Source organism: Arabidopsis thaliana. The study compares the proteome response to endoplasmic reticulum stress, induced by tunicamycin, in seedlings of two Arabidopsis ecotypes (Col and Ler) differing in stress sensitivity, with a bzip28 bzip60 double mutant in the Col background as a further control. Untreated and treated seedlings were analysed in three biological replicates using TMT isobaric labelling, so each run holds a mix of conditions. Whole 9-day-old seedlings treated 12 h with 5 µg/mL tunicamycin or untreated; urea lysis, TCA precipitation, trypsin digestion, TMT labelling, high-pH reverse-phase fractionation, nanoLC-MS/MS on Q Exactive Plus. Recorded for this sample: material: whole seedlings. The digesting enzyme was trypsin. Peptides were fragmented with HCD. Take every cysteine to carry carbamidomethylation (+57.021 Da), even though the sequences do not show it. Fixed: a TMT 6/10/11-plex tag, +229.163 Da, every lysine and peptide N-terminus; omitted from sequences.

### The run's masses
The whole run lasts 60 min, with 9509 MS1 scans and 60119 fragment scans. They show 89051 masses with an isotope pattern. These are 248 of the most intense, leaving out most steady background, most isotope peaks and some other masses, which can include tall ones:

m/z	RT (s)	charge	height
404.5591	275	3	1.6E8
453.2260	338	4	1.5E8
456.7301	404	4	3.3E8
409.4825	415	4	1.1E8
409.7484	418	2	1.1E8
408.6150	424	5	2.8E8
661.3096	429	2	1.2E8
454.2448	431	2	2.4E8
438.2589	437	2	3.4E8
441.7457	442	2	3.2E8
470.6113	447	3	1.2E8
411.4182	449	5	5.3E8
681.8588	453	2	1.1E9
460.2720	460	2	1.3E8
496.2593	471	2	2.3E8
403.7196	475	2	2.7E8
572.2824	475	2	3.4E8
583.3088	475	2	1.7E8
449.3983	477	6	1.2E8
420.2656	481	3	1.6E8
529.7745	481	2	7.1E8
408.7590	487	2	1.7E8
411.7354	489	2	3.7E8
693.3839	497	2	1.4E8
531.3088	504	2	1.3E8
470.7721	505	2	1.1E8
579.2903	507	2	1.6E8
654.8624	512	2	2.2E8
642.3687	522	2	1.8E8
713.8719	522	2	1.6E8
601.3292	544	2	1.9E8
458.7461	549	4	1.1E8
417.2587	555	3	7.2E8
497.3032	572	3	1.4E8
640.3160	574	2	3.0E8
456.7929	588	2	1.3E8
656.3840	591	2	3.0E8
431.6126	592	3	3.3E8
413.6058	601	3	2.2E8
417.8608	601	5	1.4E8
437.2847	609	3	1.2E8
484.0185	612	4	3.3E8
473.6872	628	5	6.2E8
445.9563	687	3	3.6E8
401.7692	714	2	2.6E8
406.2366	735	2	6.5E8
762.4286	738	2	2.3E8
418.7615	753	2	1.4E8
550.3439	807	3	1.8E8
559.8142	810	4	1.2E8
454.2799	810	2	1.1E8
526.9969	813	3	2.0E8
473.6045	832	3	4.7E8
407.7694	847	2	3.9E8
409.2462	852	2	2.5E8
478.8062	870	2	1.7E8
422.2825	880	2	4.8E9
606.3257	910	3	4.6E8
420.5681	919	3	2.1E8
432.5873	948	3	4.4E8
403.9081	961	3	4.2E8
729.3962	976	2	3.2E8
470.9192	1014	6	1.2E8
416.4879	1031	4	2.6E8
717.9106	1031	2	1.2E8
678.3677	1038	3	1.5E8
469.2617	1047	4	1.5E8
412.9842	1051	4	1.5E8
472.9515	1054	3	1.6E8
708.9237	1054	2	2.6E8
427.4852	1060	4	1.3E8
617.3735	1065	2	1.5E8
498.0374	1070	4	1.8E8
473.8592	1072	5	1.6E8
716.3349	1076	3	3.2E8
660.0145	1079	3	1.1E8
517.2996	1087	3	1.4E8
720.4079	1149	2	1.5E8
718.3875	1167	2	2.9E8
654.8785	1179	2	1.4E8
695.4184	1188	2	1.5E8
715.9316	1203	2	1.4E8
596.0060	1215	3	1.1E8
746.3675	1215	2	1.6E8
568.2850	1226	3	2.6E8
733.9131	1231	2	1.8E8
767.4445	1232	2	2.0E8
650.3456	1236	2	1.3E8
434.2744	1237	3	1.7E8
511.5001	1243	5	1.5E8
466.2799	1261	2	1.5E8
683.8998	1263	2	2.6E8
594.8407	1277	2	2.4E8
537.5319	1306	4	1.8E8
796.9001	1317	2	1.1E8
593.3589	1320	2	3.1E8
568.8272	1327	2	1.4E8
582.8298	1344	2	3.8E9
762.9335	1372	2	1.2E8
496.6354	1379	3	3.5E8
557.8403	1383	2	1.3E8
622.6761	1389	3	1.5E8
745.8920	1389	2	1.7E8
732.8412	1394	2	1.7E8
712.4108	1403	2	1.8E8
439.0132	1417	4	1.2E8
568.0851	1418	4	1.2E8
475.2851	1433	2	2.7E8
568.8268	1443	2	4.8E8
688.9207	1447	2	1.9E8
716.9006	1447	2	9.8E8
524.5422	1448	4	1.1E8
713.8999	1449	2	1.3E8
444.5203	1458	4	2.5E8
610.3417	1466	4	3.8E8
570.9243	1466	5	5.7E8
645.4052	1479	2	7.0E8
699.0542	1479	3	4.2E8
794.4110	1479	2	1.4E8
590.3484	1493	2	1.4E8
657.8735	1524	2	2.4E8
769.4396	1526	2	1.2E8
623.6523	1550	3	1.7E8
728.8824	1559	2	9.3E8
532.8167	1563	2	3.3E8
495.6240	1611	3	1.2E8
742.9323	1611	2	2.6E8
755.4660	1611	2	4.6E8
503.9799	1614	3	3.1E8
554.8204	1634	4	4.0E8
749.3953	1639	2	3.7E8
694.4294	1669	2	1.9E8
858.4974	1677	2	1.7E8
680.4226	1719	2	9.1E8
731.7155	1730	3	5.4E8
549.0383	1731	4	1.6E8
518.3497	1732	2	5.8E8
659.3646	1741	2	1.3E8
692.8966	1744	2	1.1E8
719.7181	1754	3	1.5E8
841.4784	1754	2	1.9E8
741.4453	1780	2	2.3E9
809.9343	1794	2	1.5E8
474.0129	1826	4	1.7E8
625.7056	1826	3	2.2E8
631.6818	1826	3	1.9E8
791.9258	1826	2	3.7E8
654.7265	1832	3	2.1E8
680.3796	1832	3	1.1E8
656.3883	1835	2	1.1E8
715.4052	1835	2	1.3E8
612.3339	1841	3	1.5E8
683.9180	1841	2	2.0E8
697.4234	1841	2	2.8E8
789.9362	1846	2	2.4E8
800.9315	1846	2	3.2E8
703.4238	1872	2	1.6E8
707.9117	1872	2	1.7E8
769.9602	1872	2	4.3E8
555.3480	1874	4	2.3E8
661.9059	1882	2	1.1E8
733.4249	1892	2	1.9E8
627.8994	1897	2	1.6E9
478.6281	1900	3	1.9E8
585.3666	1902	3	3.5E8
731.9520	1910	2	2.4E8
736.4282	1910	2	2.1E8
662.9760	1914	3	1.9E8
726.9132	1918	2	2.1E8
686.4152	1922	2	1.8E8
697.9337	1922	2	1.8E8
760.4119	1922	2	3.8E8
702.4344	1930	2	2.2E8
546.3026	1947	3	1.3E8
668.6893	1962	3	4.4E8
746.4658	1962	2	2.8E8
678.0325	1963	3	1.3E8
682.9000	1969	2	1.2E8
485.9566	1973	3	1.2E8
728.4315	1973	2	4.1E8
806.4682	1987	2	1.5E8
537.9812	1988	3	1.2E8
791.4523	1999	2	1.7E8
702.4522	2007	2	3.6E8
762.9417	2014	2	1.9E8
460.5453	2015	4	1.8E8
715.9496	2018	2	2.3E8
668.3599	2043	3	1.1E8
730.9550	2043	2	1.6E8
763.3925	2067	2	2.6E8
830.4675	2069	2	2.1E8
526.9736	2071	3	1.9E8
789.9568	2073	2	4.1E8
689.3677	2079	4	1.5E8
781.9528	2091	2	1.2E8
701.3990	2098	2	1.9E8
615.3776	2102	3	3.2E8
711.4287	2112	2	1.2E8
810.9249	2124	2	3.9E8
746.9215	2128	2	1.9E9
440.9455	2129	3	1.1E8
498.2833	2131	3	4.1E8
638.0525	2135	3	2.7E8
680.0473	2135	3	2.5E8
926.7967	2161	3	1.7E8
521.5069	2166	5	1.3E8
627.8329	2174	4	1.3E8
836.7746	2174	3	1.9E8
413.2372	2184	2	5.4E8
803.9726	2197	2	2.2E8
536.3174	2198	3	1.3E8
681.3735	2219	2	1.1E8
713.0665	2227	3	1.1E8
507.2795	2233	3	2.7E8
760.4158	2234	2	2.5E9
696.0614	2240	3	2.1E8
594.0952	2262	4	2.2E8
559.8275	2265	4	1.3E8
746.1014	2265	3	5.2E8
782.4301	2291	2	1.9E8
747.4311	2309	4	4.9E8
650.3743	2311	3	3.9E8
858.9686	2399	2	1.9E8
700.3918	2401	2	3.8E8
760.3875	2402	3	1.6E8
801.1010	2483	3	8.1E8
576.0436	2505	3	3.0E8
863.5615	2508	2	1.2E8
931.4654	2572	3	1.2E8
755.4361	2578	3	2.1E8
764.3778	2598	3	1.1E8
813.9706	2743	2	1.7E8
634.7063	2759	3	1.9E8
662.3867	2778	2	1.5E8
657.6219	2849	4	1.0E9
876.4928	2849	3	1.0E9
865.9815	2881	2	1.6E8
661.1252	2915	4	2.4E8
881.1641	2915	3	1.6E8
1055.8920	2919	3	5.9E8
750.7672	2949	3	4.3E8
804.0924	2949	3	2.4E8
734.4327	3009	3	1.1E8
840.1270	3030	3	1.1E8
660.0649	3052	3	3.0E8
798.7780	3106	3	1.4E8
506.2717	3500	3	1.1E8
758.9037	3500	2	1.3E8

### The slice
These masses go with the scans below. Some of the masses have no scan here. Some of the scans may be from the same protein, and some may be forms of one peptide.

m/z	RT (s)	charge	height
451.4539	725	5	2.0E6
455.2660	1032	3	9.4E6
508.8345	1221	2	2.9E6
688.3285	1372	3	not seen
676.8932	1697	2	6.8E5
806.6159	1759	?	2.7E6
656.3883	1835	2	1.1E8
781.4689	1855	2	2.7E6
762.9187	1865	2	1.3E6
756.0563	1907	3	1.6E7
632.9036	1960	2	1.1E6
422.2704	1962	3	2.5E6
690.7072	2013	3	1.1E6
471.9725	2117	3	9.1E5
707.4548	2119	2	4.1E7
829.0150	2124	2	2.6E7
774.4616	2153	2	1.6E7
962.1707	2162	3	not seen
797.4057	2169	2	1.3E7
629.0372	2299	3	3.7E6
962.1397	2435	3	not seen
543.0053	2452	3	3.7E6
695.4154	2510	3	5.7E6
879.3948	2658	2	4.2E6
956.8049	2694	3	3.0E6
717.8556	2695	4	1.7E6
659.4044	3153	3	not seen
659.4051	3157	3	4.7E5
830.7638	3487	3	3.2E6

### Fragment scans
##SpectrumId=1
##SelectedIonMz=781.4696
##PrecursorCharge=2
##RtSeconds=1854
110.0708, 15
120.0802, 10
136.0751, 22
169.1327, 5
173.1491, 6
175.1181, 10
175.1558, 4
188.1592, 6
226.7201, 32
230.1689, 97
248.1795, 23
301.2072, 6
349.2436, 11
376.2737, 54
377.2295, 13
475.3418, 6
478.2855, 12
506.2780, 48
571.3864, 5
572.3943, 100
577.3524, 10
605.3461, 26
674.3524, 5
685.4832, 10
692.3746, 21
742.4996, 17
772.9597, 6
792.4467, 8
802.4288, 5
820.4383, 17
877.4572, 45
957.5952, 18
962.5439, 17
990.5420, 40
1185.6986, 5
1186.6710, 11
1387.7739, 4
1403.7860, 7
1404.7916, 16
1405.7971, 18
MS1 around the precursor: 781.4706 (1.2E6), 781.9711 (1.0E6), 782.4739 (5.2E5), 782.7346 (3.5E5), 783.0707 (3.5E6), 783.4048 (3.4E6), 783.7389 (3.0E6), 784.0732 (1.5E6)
Fragment annotation:
376.27 y1
475.34 y2
572.39 y3
685.48 y4
742.50 y5
957.60 y7
1185.70 y9
506.28 b2
605.35 b3
692.37 b4
820.44 b5
877.46 b6
990.54 b7
1186.67 b9
802.43 b5-H2O
349.24 a1
478.29 a2
577.35 a3
792.45 a5
962.54 a7
772.96 precursor-NH3++
120.08 immonium F
230.17 whole tag
Call: FEVSQGLPVK (confidence 99%)
From: Uncharacterized protein (AXX17_At1g18760, A0A178W1G5)

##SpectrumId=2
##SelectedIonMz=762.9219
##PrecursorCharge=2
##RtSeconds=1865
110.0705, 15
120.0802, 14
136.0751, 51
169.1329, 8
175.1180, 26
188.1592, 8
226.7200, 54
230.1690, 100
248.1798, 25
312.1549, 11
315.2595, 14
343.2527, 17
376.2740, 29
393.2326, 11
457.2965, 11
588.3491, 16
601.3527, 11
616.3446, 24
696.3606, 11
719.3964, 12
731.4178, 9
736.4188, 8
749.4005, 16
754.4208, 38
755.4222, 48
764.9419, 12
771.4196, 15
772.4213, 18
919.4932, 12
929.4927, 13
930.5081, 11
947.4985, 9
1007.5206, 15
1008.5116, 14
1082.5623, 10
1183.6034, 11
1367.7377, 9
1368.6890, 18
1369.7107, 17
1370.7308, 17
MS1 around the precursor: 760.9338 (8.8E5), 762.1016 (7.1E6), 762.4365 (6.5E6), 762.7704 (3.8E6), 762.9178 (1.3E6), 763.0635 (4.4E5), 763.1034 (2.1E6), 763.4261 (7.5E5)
Fragment annotation:
175.12 y1
754.42 y6
343.25 b1
457.30 b2
771.42 b6
315.26 a1
120.08 immonium F
136.08 immonium Y
230.17 whole tag
Call: INAGAN(deam)FYIVGR (confidence 75%) or none of these (confidence 25%)
From: ATP sulfurylase 1, chloroplastic (APS1, Q9LIK9) (or a close relative), if the peptide is right

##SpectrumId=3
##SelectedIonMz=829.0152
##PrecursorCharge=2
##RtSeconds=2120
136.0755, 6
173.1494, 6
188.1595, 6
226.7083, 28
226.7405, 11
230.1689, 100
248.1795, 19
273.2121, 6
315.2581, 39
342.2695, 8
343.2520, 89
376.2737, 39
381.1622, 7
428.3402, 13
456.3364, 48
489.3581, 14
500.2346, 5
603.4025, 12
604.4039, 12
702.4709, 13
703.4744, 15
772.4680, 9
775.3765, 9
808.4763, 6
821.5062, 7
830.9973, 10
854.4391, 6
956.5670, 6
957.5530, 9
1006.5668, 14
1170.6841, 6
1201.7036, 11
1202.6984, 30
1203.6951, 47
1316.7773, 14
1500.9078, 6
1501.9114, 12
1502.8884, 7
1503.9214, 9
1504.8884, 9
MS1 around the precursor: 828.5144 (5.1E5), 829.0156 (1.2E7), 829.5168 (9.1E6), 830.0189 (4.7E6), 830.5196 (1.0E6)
Fragment annotation:
376.27 y1
489.36 y2
603.40 y3
702.47 y4
1201.70 y9
343.25 b1
456.34 b2
315.26 a1
428.34 a2
500.23 PVSTD internal
230.17 whole tag
Call: IIPVSTDVNIK (confidence 99%)
From: Uncharacterized protein (AXX17_At1g18760, A0A178W1G5)

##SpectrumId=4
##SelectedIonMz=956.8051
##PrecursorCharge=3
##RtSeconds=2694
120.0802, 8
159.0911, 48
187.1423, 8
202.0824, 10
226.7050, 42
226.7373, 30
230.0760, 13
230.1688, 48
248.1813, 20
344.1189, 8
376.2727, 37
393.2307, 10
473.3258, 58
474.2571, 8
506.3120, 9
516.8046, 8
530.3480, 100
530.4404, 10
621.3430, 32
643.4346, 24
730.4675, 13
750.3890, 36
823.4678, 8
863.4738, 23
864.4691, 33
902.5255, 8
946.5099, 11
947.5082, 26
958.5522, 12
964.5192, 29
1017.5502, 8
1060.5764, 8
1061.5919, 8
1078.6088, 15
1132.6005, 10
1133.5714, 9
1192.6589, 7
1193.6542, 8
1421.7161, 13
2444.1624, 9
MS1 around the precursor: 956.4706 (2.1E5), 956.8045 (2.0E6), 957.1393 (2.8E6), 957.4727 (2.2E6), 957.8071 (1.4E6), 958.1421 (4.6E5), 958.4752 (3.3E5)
Fragment annotation:
376.27 y1
473.33 y2
530.35 y3
643.43 y4
730.47 y5
393.23 b1
506.31 b2
621.34 b3
750.39 b4
863.47 b5
964.52 b6
946.51 b6-H2O
202.08 NS internal
230.08 ND internal
344.12 NDN internal
159.09 immonium W
230.17 whole tag
Call: YLDELTLNDNMWDDGNSLGPK (confidence 99%)
From: Proteasome subunit beta type-4 (PBG1, Q7DLR9)

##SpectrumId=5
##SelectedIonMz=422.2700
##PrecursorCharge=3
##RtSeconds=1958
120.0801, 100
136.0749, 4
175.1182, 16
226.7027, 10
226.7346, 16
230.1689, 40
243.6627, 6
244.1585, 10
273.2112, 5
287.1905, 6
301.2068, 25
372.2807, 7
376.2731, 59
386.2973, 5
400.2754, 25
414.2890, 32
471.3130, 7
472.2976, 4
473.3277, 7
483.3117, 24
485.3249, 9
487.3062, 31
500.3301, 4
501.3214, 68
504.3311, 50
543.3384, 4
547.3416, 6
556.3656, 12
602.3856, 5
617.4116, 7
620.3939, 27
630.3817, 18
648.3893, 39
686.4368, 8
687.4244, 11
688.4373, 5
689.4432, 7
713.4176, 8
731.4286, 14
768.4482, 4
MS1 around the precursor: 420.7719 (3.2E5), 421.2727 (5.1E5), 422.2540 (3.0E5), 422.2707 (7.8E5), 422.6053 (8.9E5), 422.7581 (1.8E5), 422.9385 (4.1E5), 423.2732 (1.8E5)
Fragment annotation:
376.27 y1
504.33 y2
617.41 y3
301.21 b1
414.29 b2
501.32 b3
648.39 b4
487.31 y2-NH3
244.16 y2-NH3++
483.31 b3-H2O
630.38 b4-H2O
273.21 a1
386.30 a2
473.33 a3
620.39 a4
120.08 immonium F
230.17 whole tag
Call: ALSFLQK (confidence 99%)
From: Protease Do-like 7 (DEGP7, Q8RY22)

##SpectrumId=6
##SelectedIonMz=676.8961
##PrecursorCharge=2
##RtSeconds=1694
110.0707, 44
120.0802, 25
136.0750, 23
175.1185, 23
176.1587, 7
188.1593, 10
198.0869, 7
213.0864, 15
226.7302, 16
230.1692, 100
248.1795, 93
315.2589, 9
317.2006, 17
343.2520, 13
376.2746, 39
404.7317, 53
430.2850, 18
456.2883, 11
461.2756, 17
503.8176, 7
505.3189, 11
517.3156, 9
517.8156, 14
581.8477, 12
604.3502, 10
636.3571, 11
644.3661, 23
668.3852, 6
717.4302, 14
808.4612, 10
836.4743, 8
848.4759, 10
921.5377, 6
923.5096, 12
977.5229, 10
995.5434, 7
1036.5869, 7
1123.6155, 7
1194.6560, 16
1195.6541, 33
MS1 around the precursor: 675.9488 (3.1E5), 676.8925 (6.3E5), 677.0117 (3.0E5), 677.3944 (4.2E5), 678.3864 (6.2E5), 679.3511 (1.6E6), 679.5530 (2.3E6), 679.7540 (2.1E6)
Fragment annotation:
376.27 y1
505.32 y2
636.36 y3
836.47 y5
923.51 y6
1036.59 y7
317.20 b1
430.29 b2
517.32 b3
604.35 b4
717.43 b5
848.48 b6
977.52 b7
668.39 precursor-NH3++
230.17 whole tag
Call: SLSSLMEK (confidence 99%)
From: hypothetical protein (AT9943_LOCUS10918, A0A7G2ENR2)

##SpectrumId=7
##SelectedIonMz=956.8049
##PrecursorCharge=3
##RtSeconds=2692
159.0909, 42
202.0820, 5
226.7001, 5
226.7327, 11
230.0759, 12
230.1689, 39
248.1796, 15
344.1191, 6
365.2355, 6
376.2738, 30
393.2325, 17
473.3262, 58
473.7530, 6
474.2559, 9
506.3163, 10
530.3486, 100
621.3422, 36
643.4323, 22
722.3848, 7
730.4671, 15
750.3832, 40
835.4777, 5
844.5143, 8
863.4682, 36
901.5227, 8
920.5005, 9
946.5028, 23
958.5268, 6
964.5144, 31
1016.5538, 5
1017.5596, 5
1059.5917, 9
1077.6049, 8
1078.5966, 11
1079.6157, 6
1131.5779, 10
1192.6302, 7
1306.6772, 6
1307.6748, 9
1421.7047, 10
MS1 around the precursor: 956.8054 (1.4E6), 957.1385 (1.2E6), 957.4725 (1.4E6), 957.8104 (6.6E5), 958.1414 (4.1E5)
Same precursor as scan 4 and at about the same time. Recurring here: that scan's b4, b5, b6, y1, y2, y3, y4 and y5.
Fragment annotation:
376.27 y1
473.33 y2
530.35 y3
643.43 y4
730.47 y5
844.51 y6
901.52 y7
1016.55 y8
1131.58 y9
393.23 b1
506.32 b2
621.34 b3
750.38 b4
863.47 b5
964.51 b6
1077.60 b7
1306.68 b9
946.50 b6-H2O
1059.59 b7-H2O
365.24 a1
722.38 a4
835.48 a5
202.08 NS internal
230.08 ND internal
344.12 NDN internal
159.09 immonium W
230.17 whole tag
1017.56 y8 M+1
1078.60 b7 M+1
1079.62 b7 M+2
1307.67 b9 M+1
Call: YLDELTLNDNMWDDGNSLGPK (confidence 99%)
From: Proteasome subunit beta type-4 (PBG1, Q7DLR9)

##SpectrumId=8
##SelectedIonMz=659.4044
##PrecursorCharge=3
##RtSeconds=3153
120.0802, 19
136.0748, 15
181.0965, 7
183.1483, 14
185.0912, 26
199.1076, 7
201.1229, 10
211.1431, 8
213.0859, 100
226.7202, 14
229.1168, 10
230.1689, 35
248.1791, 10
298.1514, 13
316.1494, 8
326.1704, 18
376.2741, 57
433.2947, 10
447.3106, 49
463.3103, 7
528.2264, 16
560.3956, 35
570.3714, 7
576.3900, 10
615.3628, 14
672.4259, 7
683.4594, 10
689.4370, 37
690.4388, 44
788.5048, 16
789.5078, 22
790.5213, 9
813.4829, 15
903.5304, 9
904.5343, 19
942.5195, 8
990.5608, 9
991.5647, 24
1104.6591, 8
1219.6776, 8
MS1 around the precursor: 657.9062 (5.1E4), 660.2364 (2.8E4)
Fragment annotation:
376.27 y1
463.31 y2
576.39 y3
790.52 y5
813.48 b5
136.07 immonium Y
230.17 whole tag
Call: ILEVELYPTLLSK (confidence 90%)
From: Protease Do-like 7 (DEGP7, Q8RY22)

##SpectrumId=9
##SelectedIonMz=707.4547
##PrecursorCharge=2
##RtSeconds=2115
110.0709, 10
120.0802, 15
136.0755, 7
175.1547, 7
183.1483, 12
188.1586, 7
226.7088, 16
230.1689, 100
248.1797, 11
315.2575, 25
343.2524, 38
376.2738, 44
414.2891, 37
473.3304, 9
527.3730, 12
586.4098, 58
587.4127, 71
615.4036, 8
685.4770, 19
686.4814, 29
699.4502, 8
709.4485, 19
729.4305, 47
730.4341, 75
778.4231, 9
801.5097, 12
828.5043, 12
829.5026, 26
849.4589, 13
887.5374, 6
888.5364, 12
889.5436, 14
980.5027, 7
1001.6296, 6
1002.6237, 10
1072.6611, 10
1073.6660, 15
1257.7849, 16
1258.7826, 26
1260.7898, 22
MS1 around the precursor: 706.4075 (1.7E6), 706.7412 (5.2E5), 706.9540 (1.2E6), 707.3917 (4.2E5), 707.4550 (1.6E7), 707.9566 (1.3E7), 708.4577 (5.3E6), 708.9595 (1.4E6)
Fragment annotation:
376.27 y1
586.41 y3
685.48 y4
887.54 y6
343.25 b1
414.29 b2
527.37 b3
729.43 b5
828.50 b6
315.26 a1
230.17 whole tag
Call: LALSDVPLK (confidence 99%)
From: Uncharacterized protein (AXX17_At1g18760, A0A178W1G5)

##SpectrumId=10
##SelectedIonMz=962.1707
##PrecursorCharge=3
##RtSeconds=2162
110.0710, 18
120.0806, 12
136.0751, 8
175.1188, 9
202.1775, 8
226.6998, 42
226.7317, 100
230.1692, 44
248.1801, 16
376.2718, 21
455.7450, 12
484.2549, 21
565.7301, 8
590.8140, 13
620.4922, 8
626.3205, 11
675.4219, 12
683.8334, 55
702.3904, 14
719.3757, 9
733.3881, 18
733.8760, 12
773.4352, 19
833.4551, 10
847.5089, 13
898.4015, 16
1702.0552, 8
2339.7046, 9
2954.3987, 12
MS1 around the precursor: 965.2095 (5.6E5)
Fragment annotation:
376.27 y1
675.42 y4
847.51 y6
702.39 b4
773.44 b5
455.75 b6++
484.25 b7++
590.81 b9++
626.32 b10++
683.83 b11++
733.39 b12++
110.07 immonium H
230.17 whole tag
Call: ETLEAHGVNADVICADLATGLEK (confidence 99%)
From: hypothetical protein (AT9943_LOCUS10918, A0A7G2ENR2)

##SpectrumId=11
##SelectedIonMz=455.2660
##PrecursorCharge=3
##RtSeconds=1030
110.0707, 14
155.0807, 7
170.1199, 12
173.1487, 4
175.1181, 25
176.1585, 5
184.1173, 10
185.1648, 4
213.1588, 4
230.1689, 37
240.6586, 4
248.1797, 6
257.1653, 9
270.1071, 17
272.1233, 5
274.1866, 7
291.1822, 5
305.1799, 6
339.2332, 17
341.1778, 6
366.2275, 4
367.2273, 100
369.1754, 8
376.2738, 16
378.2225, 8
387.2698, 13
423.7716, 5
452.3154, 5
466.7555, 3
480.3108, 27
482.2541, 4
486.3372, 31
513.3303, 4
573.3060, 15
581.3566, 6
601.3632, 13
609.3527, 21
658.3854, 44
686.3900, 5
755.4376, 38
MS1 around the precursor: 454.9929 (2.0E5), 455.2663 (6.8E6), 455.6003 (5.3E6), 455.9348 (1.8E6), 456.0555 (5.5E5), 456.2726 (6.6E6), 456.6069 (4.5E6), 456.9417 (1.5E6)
Fragment annotation:
175.12 y1
274.19 y2
387.27 y3
486.34 y4
601.36 y5
658.39 y6
755.44 y7
378.22 y7++
367.23 b1
184.12 b1++
480.31 b2
240.66 b2++
609.35 b3
305.18 b3++
339.23 a1
452.32 a2
581.36 a3
155.08 PG internal
185.16 VL-CO internal
213.16 VL internal
270.11 PGD internal
272.12 GDV internal
369.18 PGDV internal
482.25 PGDVL internal
110.07 immonium H
230.17 whole tag
Call: HLEPGDVLVR (confidence 99%)
From: Protease Do-like 7 (DEGP7, Q8RY22)

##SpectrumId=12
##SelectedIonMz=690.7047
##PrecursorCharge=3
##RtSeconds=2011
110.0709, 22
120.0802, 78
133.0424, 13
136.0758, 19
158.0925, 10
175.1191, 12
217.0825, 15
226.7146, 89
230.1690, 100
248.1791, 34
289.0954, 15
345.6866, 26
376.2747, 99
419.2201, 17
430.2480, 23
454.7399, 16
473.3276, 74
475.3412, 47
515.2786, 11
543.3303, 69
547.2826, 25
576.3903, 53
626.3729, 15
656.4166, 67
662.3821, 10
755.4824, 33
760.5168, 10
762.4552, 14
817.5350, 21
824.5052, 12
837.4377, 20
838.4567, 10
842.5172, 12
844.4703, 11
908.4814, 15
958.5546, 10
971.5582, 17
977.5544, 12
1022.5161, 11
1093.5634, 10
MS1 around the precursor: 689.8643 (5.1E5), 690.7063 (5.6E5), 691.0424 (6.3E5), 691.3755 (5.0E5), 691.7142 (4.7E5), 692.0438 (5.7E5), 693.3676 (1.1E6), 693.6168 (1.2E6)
Fragment annotation:
376.27 y1
475.34 y2
576.39 y3
760.52 y5
817.54 y6
977.55 y7
430.25 b2
543.33 b3
837.44 b5
908.48 b6
1022.52 b7
1093.56 b8
626.37 b4-CH4SO
844.47 b6-CH4SO
289.10 ACG internal
120.08 immonium F
133.04 immonium C(cam)
230.17 whole tag
Call: EALM(ox)FANACGALTVK (confidence 99%)
From: Probable fructokinase-6, chloroplastic (At1g66430, Q9C524)

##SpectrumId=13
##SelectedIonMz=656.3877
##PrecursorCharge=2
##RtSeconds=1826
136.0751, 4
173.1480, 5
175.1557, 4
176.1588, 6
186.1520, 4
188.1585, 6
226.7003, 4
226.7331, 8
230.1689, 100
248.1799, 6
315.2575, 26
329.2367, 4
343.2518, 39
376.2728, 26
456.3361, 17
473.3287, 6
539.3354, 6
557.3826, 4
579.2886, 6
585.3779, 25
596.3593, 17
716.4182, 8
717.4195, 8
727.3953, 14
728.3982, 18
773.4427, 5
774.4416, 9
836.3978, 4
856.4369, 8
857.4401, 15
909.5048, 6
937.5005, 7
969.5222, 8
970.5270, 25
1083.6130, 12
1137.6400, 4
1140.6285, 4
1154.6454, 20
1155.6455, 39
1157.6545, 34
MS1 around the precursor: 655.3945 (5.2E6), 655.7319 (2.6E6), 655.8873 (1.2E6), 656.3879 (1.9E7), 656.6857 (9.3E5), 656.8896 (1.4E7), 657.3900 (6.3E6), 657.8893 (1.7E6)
Fragment annotation:
376.27 y1
539.34 y2
596.36 y3
727.40 y4
856.44 y5
969.52 y6
343.25 b1
456.34 b2
585.38 b3
716.42 b4
773.44 b5
315.26 a1
557.38 a3
136.08 immonium Y
230.17 whole tag
Call: LLEMGYK (confidence 99%)
From: ATP sulfurylase 1, chloroplastic (APS1, Q9LIK9) (or a close relative)

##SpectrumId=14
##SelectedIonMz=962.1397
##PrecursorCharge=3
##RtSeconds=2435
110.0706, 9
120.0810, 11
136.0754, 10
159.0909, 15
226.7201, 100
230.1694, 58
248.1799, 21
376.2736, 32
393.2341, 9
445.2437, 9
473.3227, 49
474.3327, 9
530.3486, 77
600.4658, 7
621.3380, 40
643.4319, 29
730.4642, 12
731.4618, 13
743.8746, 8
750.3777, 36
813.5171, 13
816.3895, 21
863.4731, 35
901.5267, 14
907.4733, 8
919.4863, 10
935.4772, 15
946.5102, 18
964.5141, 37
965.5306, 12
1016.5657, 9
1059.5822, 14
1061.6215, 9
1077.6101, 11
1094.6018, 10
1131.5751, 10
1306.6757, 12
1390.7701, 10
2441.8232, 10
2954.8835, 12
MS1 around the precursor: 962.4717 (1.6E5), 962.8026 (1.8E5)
Compared with scan 4, the neutral mass is about 16.00 Da heavier. Recurring here: that scan's b4, b5, b6, y1, y2, y3, y4 and y5.
Fragment annotation:
376.27 y1
473.32 y2
530.35 y3
643.43 y4
730.46 y5
901.53 y7
1016.57 y8
1131.58 y9
393.23 b1
621.34 b3
750.38 b4
863.47 b5
964.51 b6
1077.61 b7
1306.68 b9
946.51 b6-H2O
1059.58 b7-H2O
136.08 immonium Y
159.09 immonium W
230.17 whole tag
474.33 y2 M+1
965.53 b6 M+1
Call: YLDELTLNDNM(ox)WDDGNSLGPK (confidence 99%)
From: Proteasome subunit beta type-4 (PBG1, Q7DLR9)

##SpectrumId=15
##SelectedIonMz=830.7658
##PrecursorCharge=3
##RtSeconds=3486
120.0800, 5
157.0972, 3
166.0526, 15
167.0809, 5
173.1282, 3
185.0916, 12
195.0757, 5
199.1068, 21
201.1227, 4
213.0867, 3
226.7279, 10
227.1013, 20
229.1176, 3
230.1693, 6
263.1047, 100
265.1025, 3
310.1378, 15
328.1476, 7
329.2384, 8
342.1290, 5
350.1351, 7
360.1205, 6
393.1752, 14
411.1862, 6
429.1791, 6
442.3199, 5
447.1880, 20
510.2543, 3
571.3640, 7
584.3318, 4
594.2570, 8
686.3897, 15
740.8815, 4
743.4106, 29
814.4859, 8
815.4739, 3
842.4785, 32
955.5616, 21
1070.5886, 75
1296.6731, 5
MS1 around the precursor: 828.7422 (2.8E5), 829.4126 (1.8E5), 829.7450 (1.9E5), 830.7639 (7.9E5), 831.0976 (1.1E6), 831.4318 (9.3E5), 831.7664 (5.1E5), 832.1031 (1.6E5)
Fragment annotation:
166.05 y1
263.10 y2
350.14 y3
447.19 y4
594.26 y5
329.24 b1
442.32 b2
571.36 b3
686.39 b4
743.41 b5
842.48 b6
955.56 b7
1070.59 b8
1296.67 b10
199.11 y2-CH4SO
429.18 y4-H2O
814.49 a6
157.10 GV internal
167.08 PS-H2O internal
173.13 TV-CO internal
185.09 PS internal
201.12 TV internal
213.09 DP internal
227.10 PE internal
229.12 LD internal
310.14 PET-H2O internal
328.15 PET internal
342.13 DPE internal
120.08 immonium F
230.17 whole tag
Call: VLEDGVLDPETTVVSIFPSPM(ox) (confidence 99%)
From: ATP sulfurylase 1, chloroplastic (APS1, Q9LIK9) (or a close relative)

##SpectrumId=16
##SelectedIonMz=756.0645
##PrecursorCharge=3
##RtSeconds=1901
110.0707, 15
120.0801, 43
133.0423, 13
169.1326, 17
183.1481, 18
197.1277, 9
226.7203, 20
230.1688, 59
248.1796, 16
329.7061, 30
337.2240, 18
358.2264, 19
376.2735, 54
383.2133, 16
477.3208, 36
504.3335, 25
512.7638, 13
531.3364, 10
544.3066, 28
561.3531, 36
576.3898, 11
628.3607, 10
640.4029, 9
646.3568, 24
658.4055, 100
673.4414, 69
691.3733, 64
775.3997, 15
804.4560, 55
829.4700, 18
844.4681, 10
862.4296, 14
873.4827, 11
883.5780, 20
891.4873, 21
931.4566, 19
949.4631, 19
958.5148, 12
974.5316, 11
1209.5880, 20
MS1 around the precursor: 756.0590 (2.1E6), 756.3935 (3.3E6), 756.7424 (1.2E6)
Fragment annotation:
376.27 y1
504.33 y2
561.35 y3
658.41 y4
329.71 y4++
829.47 y6
958.51 y7
358.23 b1
544.31 b2
691.37 b3
804.46 b4
891.49 b5
1209.59 b8
640.40 y4-H2O
873.48 b5-H2O
974.53 b6-H2O
120.08 immonium F
133.04 immonium C(cam)
230.17 whole tag
Call: QWFISTCGVEGNPGQK (confidence 90%)
From: Uncharacterized protein (AXX17_At1g18760, A0A178W1G5)
Probable co-eluting peptide: STIDESSFTGEPLPVTK (3+, m/z 756.07): y2 477.32, b3 531.34, y3 576.39, b4 646.36, y4 673.44, b5 775.40, b6 862.43, y6 883.58, b7 949.46

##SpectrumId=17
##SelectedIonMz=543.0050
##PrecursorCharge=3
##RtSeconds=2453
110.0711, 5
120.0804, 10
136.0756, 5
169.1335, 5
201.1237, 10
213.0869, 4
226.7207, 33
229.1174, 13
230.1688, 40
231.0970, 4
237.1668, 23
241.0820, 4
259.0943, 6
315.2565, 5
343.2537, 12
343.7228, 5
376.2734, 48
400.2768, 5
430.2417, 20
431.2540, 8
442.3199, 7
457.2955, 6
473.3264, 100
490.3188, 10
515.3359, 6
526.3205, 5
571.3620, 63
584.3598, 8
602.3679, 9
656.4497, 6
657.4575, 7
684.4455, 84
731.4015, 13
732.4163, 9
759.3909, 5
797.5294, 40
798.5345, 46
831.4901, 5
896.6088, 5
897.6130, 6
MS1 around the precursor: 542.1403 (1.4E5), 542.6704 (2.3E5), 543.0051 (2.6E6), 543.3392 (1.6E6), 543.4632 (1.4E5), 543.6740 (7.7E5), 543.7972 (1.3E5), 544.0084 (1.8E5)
Fragment annotation:
376.27 y1
473.33 y2
237.17 y2++
602.37 y3
343.25 b1
442.32 b2
571.36 b3
684.45 b4
797.53 b5
584.36 y3-H2O
315.26 a1
656.45 a4
201.12 VE-CO internal
229.12 VE internal
231.10 EE-CO internal
241.08 EE-H2O internal
259.09 EE internal
230.17 whole tag
Call: LVELIVEEPK (confidence 99%)
From: ATP sulfurylase 1, chloroplastic (APS1, Q9LIK9)

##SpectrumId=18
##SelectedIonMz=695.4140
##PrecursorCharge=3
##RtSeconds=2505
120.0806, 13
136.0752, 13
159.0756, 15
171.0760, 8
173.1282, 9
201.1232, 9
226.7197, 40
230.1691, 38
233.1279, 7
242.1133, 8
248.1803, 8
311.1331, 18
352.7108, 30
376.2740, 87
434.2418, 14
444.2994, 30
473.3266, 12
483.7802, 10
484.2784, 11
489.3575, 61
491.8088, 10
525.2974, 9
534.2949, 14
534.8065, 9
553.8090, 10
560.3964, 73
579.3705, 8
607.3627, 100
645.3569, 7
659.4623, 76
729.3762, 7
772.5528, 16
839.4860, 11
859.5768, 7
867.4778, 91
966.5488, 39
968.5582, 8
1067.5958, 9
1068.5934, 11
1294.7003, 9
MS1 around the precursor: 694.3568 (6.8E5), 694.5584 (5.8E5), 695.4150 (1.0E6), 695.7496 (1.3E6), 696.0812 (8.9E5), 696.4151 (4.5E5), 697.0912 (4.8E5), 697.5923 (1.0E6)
Fragment annotation:
376.27 y1
489.36 y2
560.40 y3
659.46 y4
772.55 y5
859.58 y6
444.30 b2
607.36 b3
867.48 b5
966.55 b6
1067.60 b7
579.37 a3
839.49 a5
159.08 TG internal
173.13 VT-CO internal
201.12 VT internal
136.08 immonium Y
230.17 whole tag
1068.59 b7 M+1
Call: TLYPYVTGTSIVAIK (confidence 99%)
From: Proteasome subunit beta type-4 (PBG1, Q7DLR9)

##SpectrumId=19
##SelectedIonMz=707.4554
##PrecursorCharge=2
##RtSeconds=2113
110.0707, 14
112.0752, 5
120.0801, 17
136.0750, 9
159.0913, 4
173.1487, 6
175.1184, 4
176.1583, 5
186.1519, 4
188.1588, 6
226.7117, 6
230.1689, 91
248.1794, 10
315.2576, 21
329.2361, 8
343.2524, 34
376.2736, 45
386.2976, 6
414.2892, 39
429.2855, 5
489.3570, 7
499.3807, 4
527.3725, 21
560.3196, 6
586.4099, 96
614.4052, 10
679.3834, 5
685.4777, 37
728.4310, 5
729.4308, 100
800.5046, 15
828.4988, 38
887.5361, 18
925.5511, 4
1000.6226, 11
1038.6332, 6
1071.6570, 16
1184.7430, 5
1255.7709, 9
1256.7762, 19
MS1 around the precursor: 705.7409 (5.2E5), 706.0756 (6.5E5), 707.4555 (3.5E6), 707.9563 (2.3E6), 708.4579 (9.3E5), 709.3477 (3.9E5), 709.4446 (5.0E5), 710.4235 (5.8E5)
Same precursor as scan 9 and at about the same time. Shared peaks include that scan's b2, b3, b5, b6, y1, y3, y4 and y6.
Fragment annotation:
376.27 y1
489.36 y2
586.41 y3
685.48 y4
800.50 y5
887.54 y6
1000.62 y7
1071.66 y8
343.25 b1
414.29 b2
527.37 b3
614.41 b4
729.43 b5
828.50 b6
925.55 b7
1038.63 b8
315.26 a1
386.30 a2
499.38 a3
230.17 whole tag
Call: LALSDVPLK (confidence 99%)
From: Uncharacterized protein (AXX17_At1g18760, A0A178W1G5)

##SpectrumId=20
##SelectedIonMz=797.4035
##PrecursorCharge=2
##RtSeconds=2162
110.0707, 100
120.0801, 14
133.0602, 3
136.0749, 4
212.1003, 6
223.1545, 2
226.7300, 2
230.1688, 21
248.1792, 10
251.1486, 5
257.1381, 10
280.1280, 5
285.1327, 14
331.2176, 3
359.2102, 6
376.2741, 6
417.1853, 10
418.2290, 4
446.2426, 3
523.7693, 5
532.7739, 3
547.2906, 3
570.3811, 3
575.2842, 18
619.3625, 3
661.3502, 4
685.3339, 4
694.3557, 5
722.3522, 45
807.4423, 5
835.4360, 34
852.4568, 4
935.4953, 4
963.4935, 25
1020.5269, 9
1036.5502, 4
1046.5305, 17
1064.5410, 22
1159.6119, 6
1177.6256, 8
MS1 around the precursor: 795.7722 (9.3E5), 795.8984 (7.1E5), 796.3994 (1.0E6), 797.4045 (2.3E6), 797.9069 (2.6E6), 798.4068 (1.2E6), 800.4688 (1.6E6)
Fragment annotation:
133.06 y1
280.13 y2
417.19 y3
359.21 b1
446.24 b2
575.28 b3
722.35 b4
835.44 b5
963.49 b6
1064.54 b7
1177.63 b8
1046.53 b7-H2O
1159.61 b8-H2O
331.22 a1
547.29 a3
694.36 a4
807.44 a5
935.50 a6
1036.55 a7
223.15 LH-CO internal
251.15 LH internal
257.14 HF-CO internal
285.13 HF internal
110.07 immonium H
120.08 immonium F
230.17 whole tag
Call: ESEFLQTLHFN (confidence 99%)
From: ATP sulfurylase 1, chloroplastic (APS1, Q9LIK9) (or a close relative)

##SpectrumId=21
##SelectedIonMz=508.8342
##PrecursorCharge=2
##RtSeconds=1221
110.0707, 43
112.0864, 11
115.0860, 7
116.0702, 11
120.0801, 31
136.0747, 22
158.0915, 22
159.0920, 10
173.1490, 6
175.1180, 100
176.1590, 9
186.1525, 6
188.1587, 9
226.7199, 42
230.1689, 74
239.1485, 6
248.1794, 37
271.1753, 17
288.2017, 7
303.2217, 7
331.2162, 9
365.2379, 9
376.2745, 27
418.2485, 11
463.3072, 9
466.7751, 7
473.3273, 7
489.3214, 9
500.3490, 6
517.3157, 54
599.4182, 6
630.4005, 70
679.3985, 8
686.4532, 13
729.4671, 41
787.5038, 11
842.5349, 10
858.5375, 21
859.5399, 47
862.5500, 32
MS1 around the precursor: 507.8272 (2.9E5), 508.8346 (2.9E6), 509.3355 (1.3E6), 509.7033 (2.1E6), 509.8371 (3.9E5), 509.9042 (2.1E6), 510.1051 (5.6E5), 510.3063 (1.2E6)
Fragment annotation:
175.12 y1
288.20 y2
500.35 y4
599.42 y5
686.45 y6
331.22 b1
418.25 b2
517.32 b3
630.40 b4
729.47 b5
158.09 y1-NH3
271.18 y2-NH3
303.22 a1
489.32 a3
112.09 immonium R-NH3
230.17 whole tag
Call: TSVIVLR (confidence 98%)
From: hypothetical protein (AXX17_At3g08210, A0A178VQC1)

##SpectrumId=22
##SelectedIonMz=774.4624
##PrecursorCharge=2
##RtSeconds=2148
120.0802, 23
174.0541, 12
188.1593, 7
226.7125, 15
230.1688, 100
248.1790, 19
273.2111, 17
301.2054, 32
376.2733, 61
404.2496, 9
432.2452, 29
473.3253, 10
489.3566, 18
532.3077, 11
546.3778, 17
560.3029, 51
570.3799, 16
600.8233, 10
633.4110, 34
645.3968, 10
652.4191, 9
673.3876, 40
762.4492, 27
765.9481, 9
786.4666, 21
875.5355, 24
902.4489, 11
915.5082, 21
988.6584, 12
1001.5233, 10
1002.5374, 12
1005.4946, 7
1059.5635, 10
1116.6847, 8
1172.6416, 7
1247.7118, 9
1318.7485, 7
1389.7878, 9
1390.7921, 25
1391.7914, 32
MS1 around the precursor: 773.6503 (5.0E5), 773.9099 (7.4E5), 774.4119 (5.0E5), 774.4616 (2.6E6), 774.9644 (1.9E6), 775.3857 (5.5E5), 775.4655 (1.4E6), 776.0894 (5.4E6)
Fragment annotation:
376.27 y1
489.36 y2
546.38 y3
633.41 y4
762.45 y5
875.54 y6
1116.68 y8
1247.71 y9
301.21 b1
432.25 b2
560.30 b3
673.39 b4
786.47 b5
915.51 b6
1002.54 b7
1059.56 b8
1172.64 b9
273.21 a1
404.25 a2
532.31 a3
645.40 a4
765.95 precursor-NH3++
230.17 whole tag
Call: AMQLLESGLK (confidence 99%)
From: Large ribosomal subunit protein uL5z (RPL11A, P42795) (or a close relative)

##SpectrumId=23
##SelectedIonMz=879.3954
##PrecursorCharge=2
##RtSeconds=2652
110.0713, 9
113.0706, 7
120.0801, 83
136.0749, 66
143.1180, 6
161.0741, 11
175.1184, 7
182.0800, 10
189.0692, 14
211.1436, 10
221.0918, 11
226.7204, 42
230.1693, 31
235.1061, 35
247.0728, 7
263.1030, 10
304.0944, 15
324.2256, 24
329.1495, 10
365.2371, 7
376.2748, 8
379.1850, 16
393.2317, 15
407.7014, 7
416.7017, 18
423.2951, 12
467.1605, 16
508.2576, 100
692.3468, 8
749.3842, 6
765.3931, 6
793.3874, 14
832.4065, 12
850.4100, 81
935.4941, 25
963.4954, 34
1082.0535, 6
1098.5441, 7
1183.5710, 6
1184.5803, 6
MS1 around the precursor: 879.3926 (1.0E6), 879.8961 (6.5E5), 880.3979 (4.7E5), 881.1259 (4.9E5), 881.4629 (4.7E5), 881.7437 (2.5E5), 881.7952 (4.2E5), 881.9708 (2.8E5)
Fragment annotation:
182.08 y1
329.15 y2
393.23 b1
508.26 b2
692.35 b4
793.39 b5
850.41 b6
963.50 b7
1183.57 b9
832.41 b6-H2O
365.24 a1
765.39 a5
935.49 a7
161.07 GM-CO internal
189.07 GM internal
221.09 YG internal
235.11 DF-CO internal
247.07 MD internal
263.10 DF internal
304.09 GMD internal
467.16 YGMD internal
120.08 immonium F
136.07 immonium Y
230.17 whole tag
1184.58 b9 M+1
Call: YDPSTGIYGMDFY (confidence 99%)
From: Large ribosomal subunit protein uL5z (RPL11A, P42795) (or a close relative)

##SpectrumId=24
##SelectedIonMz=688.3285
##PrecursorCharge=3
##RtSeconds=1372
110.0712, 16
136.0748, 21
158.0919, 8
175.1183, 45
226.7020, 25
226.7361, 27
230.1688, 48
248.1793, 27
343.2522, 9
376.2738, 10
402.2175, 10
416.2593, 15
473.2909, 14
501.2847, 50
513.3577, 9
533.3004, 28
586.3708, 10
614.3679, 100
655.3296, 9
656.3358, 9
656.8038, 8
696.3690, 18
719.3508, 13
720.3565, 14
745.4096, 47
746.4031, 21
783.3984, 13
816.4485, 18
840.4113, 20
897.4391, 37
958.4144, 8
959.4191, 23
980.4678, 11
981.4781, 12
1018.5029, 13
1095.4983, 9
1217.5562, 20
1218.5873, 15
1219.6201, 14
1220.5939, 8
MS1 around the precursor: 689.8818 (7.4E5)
Fragment annotation:
175.12 y1
533.30 y5
696.37 y6
783.40 y7
840.41 y8
897.44 y9
402.22 b2
501.28 b3
614.37 b4
745.41 b5
816.45 b6
1018.50 b8
158.09 y1-NH3
980.47 y10-CH4SO
1095.50 y11-CH4SO
473.29 a3
586.37 a4
136.07 immonium Y
230.17 whole tag
746.40 b5 M+1
981.48 y10-CH4SO M+1
Call: DGVLMASDM(ox)GGSYGSTLR selected as M+1 (confidence 99%)
From: Proteasome subunit beta type-4 (PBG1, Q7DLR9)

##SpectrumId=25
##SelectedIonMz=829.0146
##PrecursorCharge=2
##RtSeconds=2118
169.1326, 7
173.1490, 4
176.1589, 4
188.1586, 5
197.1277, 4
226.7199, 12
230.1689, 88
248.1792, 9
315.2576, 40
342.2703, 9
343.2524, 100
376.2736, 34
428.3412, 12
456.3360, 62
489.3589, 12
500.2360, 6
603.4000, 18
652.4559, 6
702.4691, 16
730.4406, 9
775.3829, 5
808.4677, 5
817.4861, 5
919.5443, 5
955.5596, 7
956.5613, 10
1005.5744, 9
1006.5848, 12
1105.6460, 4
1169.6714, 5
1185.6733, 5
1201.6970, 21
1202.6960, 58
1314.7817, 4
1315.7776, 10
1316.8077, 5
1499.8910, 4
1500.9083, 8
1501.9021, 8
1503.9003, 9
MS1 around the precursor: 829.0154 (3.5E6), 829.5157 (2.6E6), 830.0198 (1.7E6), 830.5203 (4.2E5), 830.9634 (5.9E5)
Same precursor as scan 3 and at about the same time. The peaks in common include scan 3's b1, b2, y1, y2, y3, y4 and y9.
Fragment annotation:
376.27 y1
489.36 y2
603.40 y3
702.47 y4
817.49 y5
1005.57 y7
1201.70 y9
1314.78 y10
343.25 b1
456.34 b2
652.46 b4
955.56 b7
315.26 a1
428.34 a2
169.13 PV-CO internal
197.13 PV internal
500.24 PVSTD internal
230.17 whole tag
Call: IIPVSTDVNIK (confidence 99%)
From: Uncharacterized protein (AXX17_At1g18760, A0A178W1G5)

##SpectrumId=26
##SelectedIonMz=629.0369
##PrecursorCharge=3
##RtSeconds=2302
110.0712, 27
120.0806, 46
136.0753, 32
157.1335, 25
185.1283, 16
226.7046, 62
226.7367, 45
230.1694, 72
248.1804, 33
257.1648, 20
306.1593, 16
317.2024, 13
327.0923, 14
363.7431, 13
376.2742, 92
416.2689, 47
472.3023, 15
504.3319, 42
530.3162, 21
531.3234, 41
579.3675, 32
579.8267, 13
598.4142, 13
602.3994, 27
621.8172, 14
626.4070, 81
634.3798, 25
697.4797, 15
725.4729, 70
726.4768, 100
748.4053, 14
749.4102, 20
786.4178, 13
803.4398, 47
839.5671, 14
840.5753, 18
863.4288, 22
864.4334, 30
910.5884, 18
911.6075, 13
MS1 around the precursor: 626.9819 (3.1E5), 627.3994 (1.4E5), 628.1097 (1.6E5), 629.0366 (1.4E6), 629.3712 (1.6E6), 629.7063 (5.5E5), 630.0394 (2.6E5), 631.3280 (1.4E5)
Fragment annotation:
376.27 y1
504.33 y2
748.41 y4
863.43 y5
317.20 b1
416.27 b2
626.41 b4
725.47 b5
598.41 a4
697.48 a5
230.17 whole tag
Call: SVPIVLAIDDEQK (confidence 99%)
From: ATP sulfurylase 1, chloroplastic (APS1, Q9LIK9)

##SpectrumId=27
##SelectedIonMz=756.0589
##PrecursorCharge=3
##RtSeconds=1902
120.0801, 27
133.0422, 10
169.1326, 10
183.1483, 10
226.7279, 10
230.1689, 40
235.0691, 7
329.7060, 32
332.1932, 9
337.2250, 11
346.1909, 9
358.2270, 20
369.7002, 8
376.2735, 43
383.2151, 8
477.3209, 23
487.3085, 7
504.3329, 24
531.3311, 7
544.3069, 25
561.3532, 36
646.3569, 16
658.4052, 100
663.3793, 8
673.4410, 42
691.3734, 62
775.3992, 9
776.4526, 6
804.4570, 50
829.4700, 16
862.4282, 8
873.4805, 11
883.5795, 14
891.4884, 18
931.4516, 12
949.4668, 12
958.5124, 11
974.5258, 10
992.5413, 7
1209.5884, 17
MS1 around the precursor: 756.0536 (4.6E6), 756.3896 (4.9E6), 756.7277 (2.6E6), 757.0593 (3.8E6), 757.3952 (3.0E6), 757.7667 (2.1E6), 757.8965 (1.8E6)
Same precursor as scan 16 and at about the same time. Shared peaks include that scan's b8, y1, y2, y3, y4, y4++, y6 and y7.
Fragment annotation:
376.27 y1
504.33 y2
561.35 y3
658.41 y4
329.71 y4++
829.47 y6
958.51 y7
358.23 b1
544.31 b2
691.37 b3
804.46 b4
891.49 b5
992.54 b6
1209.59 b8
487.31 y2-NH3
873.48 b5-H2O
974.53 b6-H2O
663.38 a3
776.45 a4
120.08 immonium F
133.04 immonium C(cam)
230.17 whole tag
Call: QWFISTCGVEGNPGQK (confidence 99%)
From: Uncharacterized protein (AXX17_At1g18760, A0A178W1G5)
Probable co-eluting peptide: STIDESSFTGEPLPVTK (3+, m/z 756.07): y2 477.32, b3 531.33, b4 646.36, y4 673.44, b5 775.40, b6 862.43, y6 883.58, b7 949.47

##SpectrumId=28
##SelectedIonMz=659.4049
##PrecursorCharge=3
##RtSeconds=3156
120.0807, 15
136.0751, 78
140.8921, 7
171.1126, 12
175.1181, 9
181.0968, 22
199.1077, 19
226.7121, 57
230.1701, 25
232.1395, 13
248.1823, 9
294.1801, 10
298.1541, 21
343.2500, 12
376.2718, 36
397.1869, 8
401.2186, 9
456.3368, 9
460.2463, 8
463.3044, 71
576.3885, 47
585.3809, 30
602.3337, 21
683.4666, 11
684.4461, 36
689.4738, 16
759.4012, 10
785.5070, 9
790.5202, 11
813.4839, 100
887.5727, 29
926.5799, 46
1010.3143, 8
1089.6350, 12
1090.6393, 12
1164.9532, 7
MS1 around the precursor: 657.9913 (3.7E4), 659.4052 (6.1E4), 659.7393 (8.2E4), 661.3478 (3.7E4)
The same precursor as scan 8 and at about the same time. Shared peaks include scan 8's b5, y1, y2, y3 and y5.
Fragment annotation:
376.27 y1
463.30 y2
576.39 y3
689.47 y4
790.52 y5
887.57 y6
343.25 b1
456.34 b2
585.38 b3
684.45 b4
813.48 b5
926.58 b6
1089.64 b7
171.11 PT-CO internal
181.10 PT-H2O internal
199.11 PT internal
136.08 immonium Y
230.17 whole tag
1090.64 b7 M+1
Call: ILEVELYPTLLSK (confidence 99%)
From: Protease Do-like 7 (DEGP7, Q8RY22)

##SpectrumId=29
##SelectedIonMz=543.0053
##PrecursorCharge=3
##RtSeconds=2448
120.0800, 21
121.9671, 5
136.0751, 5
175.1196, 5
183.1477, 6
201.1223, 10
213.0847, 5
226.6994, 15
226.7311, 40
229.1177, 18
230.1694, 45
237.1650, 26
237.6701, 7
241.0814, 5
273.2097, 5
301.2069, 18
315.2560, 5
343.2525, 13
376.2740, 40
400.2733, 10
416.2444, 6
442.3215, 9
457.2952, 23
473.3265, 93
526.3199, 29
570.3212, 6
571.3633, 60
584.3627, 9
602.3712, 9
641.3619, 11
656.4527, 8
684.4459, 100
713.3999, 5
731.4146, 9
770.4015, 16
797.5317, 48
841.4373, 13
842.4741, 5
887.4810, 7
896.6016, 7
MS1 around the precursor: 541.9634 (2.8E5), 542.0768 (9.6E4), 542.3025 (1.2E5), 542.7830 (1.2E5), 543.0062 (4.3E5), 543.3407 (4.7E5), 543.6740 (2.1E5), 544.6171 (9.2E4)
The same precursor as scan 17 and at about the same time. The peaks in common include scan 17's b2, b3, b4, b5, y1, y2, y2++ and y3.
Fragment annotation:
376.27 y1
473.33 y2
237.17 y2++
602.37 y3
731.41 y4
343.25 b1
442.32 b2
571.36 b3
684.45 b4
797.53 b5
896.60 b6
584.36 y3-H2O
713.40 y4-H2O
315.26 a1
656.45 a4
201.12 VE-CO internal
229.12 VE internal
230.17 whole tag
237.67 y2++ M+1
Call: LVELIVEEPK (confidence 99%)
From: ATP sulfurylase 1, chloroplastic (APS1, Q9LIK9)

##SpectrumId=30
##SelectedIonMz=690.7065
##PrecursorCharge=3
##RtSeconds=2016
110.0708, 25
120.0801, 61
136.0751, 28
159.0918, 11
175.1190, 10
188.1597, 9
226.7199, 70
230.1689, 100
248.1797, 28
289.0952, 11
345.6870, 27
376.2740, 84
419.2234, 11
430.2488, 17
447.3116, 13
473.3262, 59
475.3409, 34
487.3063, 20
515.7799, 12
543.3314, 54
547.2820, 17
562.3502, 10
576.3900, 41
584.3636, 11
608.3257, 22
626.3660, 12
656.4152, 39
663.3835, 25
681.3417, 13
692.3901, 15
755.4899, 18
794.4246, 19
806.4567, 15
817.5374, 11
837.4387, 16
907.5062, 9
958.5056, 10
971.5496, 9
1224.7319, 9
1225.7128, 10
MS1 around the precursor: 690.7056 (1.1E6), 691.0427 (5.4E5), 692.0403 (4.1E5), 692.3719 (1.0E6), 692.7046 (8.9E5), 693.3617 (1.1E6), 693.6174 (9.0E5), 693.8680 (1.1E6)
Same precursor as scan 12 and at about the same time. Shared peaks include that scan's b2, b3, b5, y1, y2, y3 and y6.
Fragment annotation:
376.27 y1
475.34 y2
576.39 y3
817.54 y6
430.25 b2
543.33 b3
837.44 b5
626.37 b4-CH4SO
958.51 b7-CH4SO
289.10 ACG internal
120.08 immonium F
230.17 whole tag
Call: EALM(ox)FANACGALTVK (confidence 99%)
From: Probable fructokinase-6, chloroplastic (At1g66430, Q9C524)

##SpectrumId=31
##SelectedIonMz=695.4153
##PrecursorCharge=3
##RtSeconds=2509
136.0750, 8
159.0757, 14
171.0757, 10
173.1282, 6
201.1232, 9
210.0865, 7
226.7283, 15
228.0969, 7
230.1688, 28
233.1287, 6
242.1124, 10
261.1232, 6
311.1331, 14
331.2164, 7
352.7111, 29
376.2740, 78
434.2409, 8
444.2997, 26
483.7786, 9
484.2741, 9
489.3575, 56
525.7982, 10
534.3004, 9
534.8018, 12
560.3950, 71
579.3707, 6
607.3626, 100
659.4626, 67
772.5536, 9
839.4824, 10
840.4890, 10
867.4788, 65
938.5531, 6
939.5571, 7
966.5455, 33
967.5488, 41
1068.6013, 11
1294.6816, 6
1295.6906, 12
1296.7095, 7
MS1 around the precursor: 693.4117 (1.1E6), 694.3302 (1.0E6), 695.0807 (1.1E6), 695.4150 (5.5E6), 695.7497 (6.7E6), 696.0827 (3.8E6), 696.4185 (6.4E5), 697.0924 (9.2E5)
The same precursor as scan 18 and at about the same time. The peaks in common include that scan's b3, b5, b6, y1, y2, y3, y4 and y5.
Fragment annotation:
376.27 y1
489.36 y2
560.40 y3
659.46 y4
772.55 y5
331.22 b1
444.30 b2
607.36 b3
867.48 b5
966.55 b6
1294.68 b10-H2O
579.37 a3
839.48 a5
938.55 a6
159.08 TG internal
173.13 VT-CO internal
201.12 VT internal
233.13 YP-CO internal
261.12 YP internal
136.08 immonium Y
230.17 whole tag
840.49 a5 M+1
Call: TLYPYVTGTSIVAIK (confidence 99%)
From: Proteasome subunit beta type-4 (PBG1, Q7DLR9)

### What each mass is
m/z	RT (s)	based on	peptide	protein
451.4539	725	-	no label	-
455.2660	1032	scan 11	HLEPGDVLVR	DEGP7
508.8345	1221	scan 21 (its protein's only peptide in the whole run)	TSVIVLR	hypothetical protein (A0A178VQC1) (rests on one peptide)
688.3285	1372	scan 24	DGVLMASDM(ox)GGSYGSTLR selected as M+1	PBG1
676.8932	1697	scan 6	SLSSLMEK	hypothetical protein (A0A7G2ENR2)
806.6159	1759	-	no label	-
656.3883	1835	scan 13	LLEMGYK	APS1 (or a close relative)
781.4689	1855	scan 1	FEVSQGLPVK	Uncharacterized protein (A0A178W1G5)
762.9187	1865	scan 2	INAGAN(deam)FYIVGR (uncertain)	APS1 (or a close relative), if the peptide is right
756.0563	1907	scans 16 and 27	QWFISTCGVEGNPGQK	Uncharacterized protein (A0A178W1G5)
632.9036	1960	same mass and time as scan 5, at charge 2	ALSFLQK	DEGP7
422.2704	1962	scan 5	ALSFLQK	DEGP7
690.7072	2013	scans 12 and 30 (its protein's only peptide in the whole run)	EALM(ox)FANACGALTVK	At1g66430 (rests on one peptide)
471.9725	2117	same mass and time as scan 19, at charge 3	LALSDVPLK	Uncharacterized protein (A0A178W1G5)
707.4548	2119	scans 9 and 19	LALSDVPLK	Uncharacterized protein (A0A178W1G5)
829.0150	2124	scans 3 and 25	IIPVSTDVNIK	Uncharacterized protein (A0A178W1G5)
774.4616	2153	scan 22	AMQLLESGLK	RPL11A (or a close relative)
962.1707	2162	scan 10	ETLEAHGVNADVICADLATGLEK	hypothetical protein (A0A7G2ENR2)
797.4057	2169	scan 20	ESEFLQTLHFN	APS1 (or a close relative)
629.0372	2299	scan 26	SVPIVLAIDDEQK	APS1
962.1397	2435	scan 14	YLDELTLNDNM(ox)WDDGNSLGPK	PBG1
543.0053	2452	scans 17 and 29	LVELIVEEPK	APS1
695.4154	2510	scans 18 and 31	TLYPYVTGTSIVAIK	PBG1
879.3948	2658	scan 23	YDPSTGIYGMDFY	RPL11A (or a close relative)
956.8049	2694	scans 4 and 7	YLDELTLNDNMWDDGNSLGPK	PBG1
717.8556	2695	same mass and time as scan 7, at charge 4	YLDELTLNDNMWDDGNSLGPK	PBG1
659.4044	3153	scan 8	ILEVELYPTLLSK	DEGP7
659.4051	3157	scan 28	ILEVELYPTLLSK	DEGP7
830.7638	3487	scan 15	VLEDGVLDPETTVVSIFPSPM(ox)	APS1 (or a close relative)

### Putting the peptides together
- Scans 1, 3, 9, 16, 19, 25 and 27: 4 peptides of Uncharacterized protein (AXX17_At1g18760, A0A178W1G5). These scans cover residues 75-84, 93-103, 121-136 and 181-189 of its 196 residues.
- Scans 4, 7, 14, 18, 24 and 31: 3 peptides of Proteasome subunit beta type-4 (PBG1, Q7DLR9). These scans cover residues 24-38, 41-58 and 89-109 of its 246 residues.
- Scans 5, 8, 11 and 28: 3 peptides of Protease Do-like 7 (DEGP7, Q8RY22). These scans cover residues 242-248, 318-327 and 857-869 of its 1097 residues.
- Scans 6 and 10: 2 peptides of hypothetical protein (AT9943_LOCUS10918, A0A7G2ENR2). These scans cover residues 212-234 and 360-367 of its 370 residues.
- Scans 13, 15, 17, 20, 26 and 29: 5 peptides of ATP sulfurylase 1, chloroplastic (APS1, Q9LIK9). These scans cover residues 58-67, 108-118, 131-143, 267-273 and 303-323 of its 463 residues. 3 of the peptides could also come from a close relative. Scan 2 may belong here too.
- Scans 22 and 23: 2 peptides of Large ribosomal subunit protein uL5z (RPL11A, P42795). These scans cover residues 78-87 and 118-130 of its 182 residues. Each could also come from a close relative.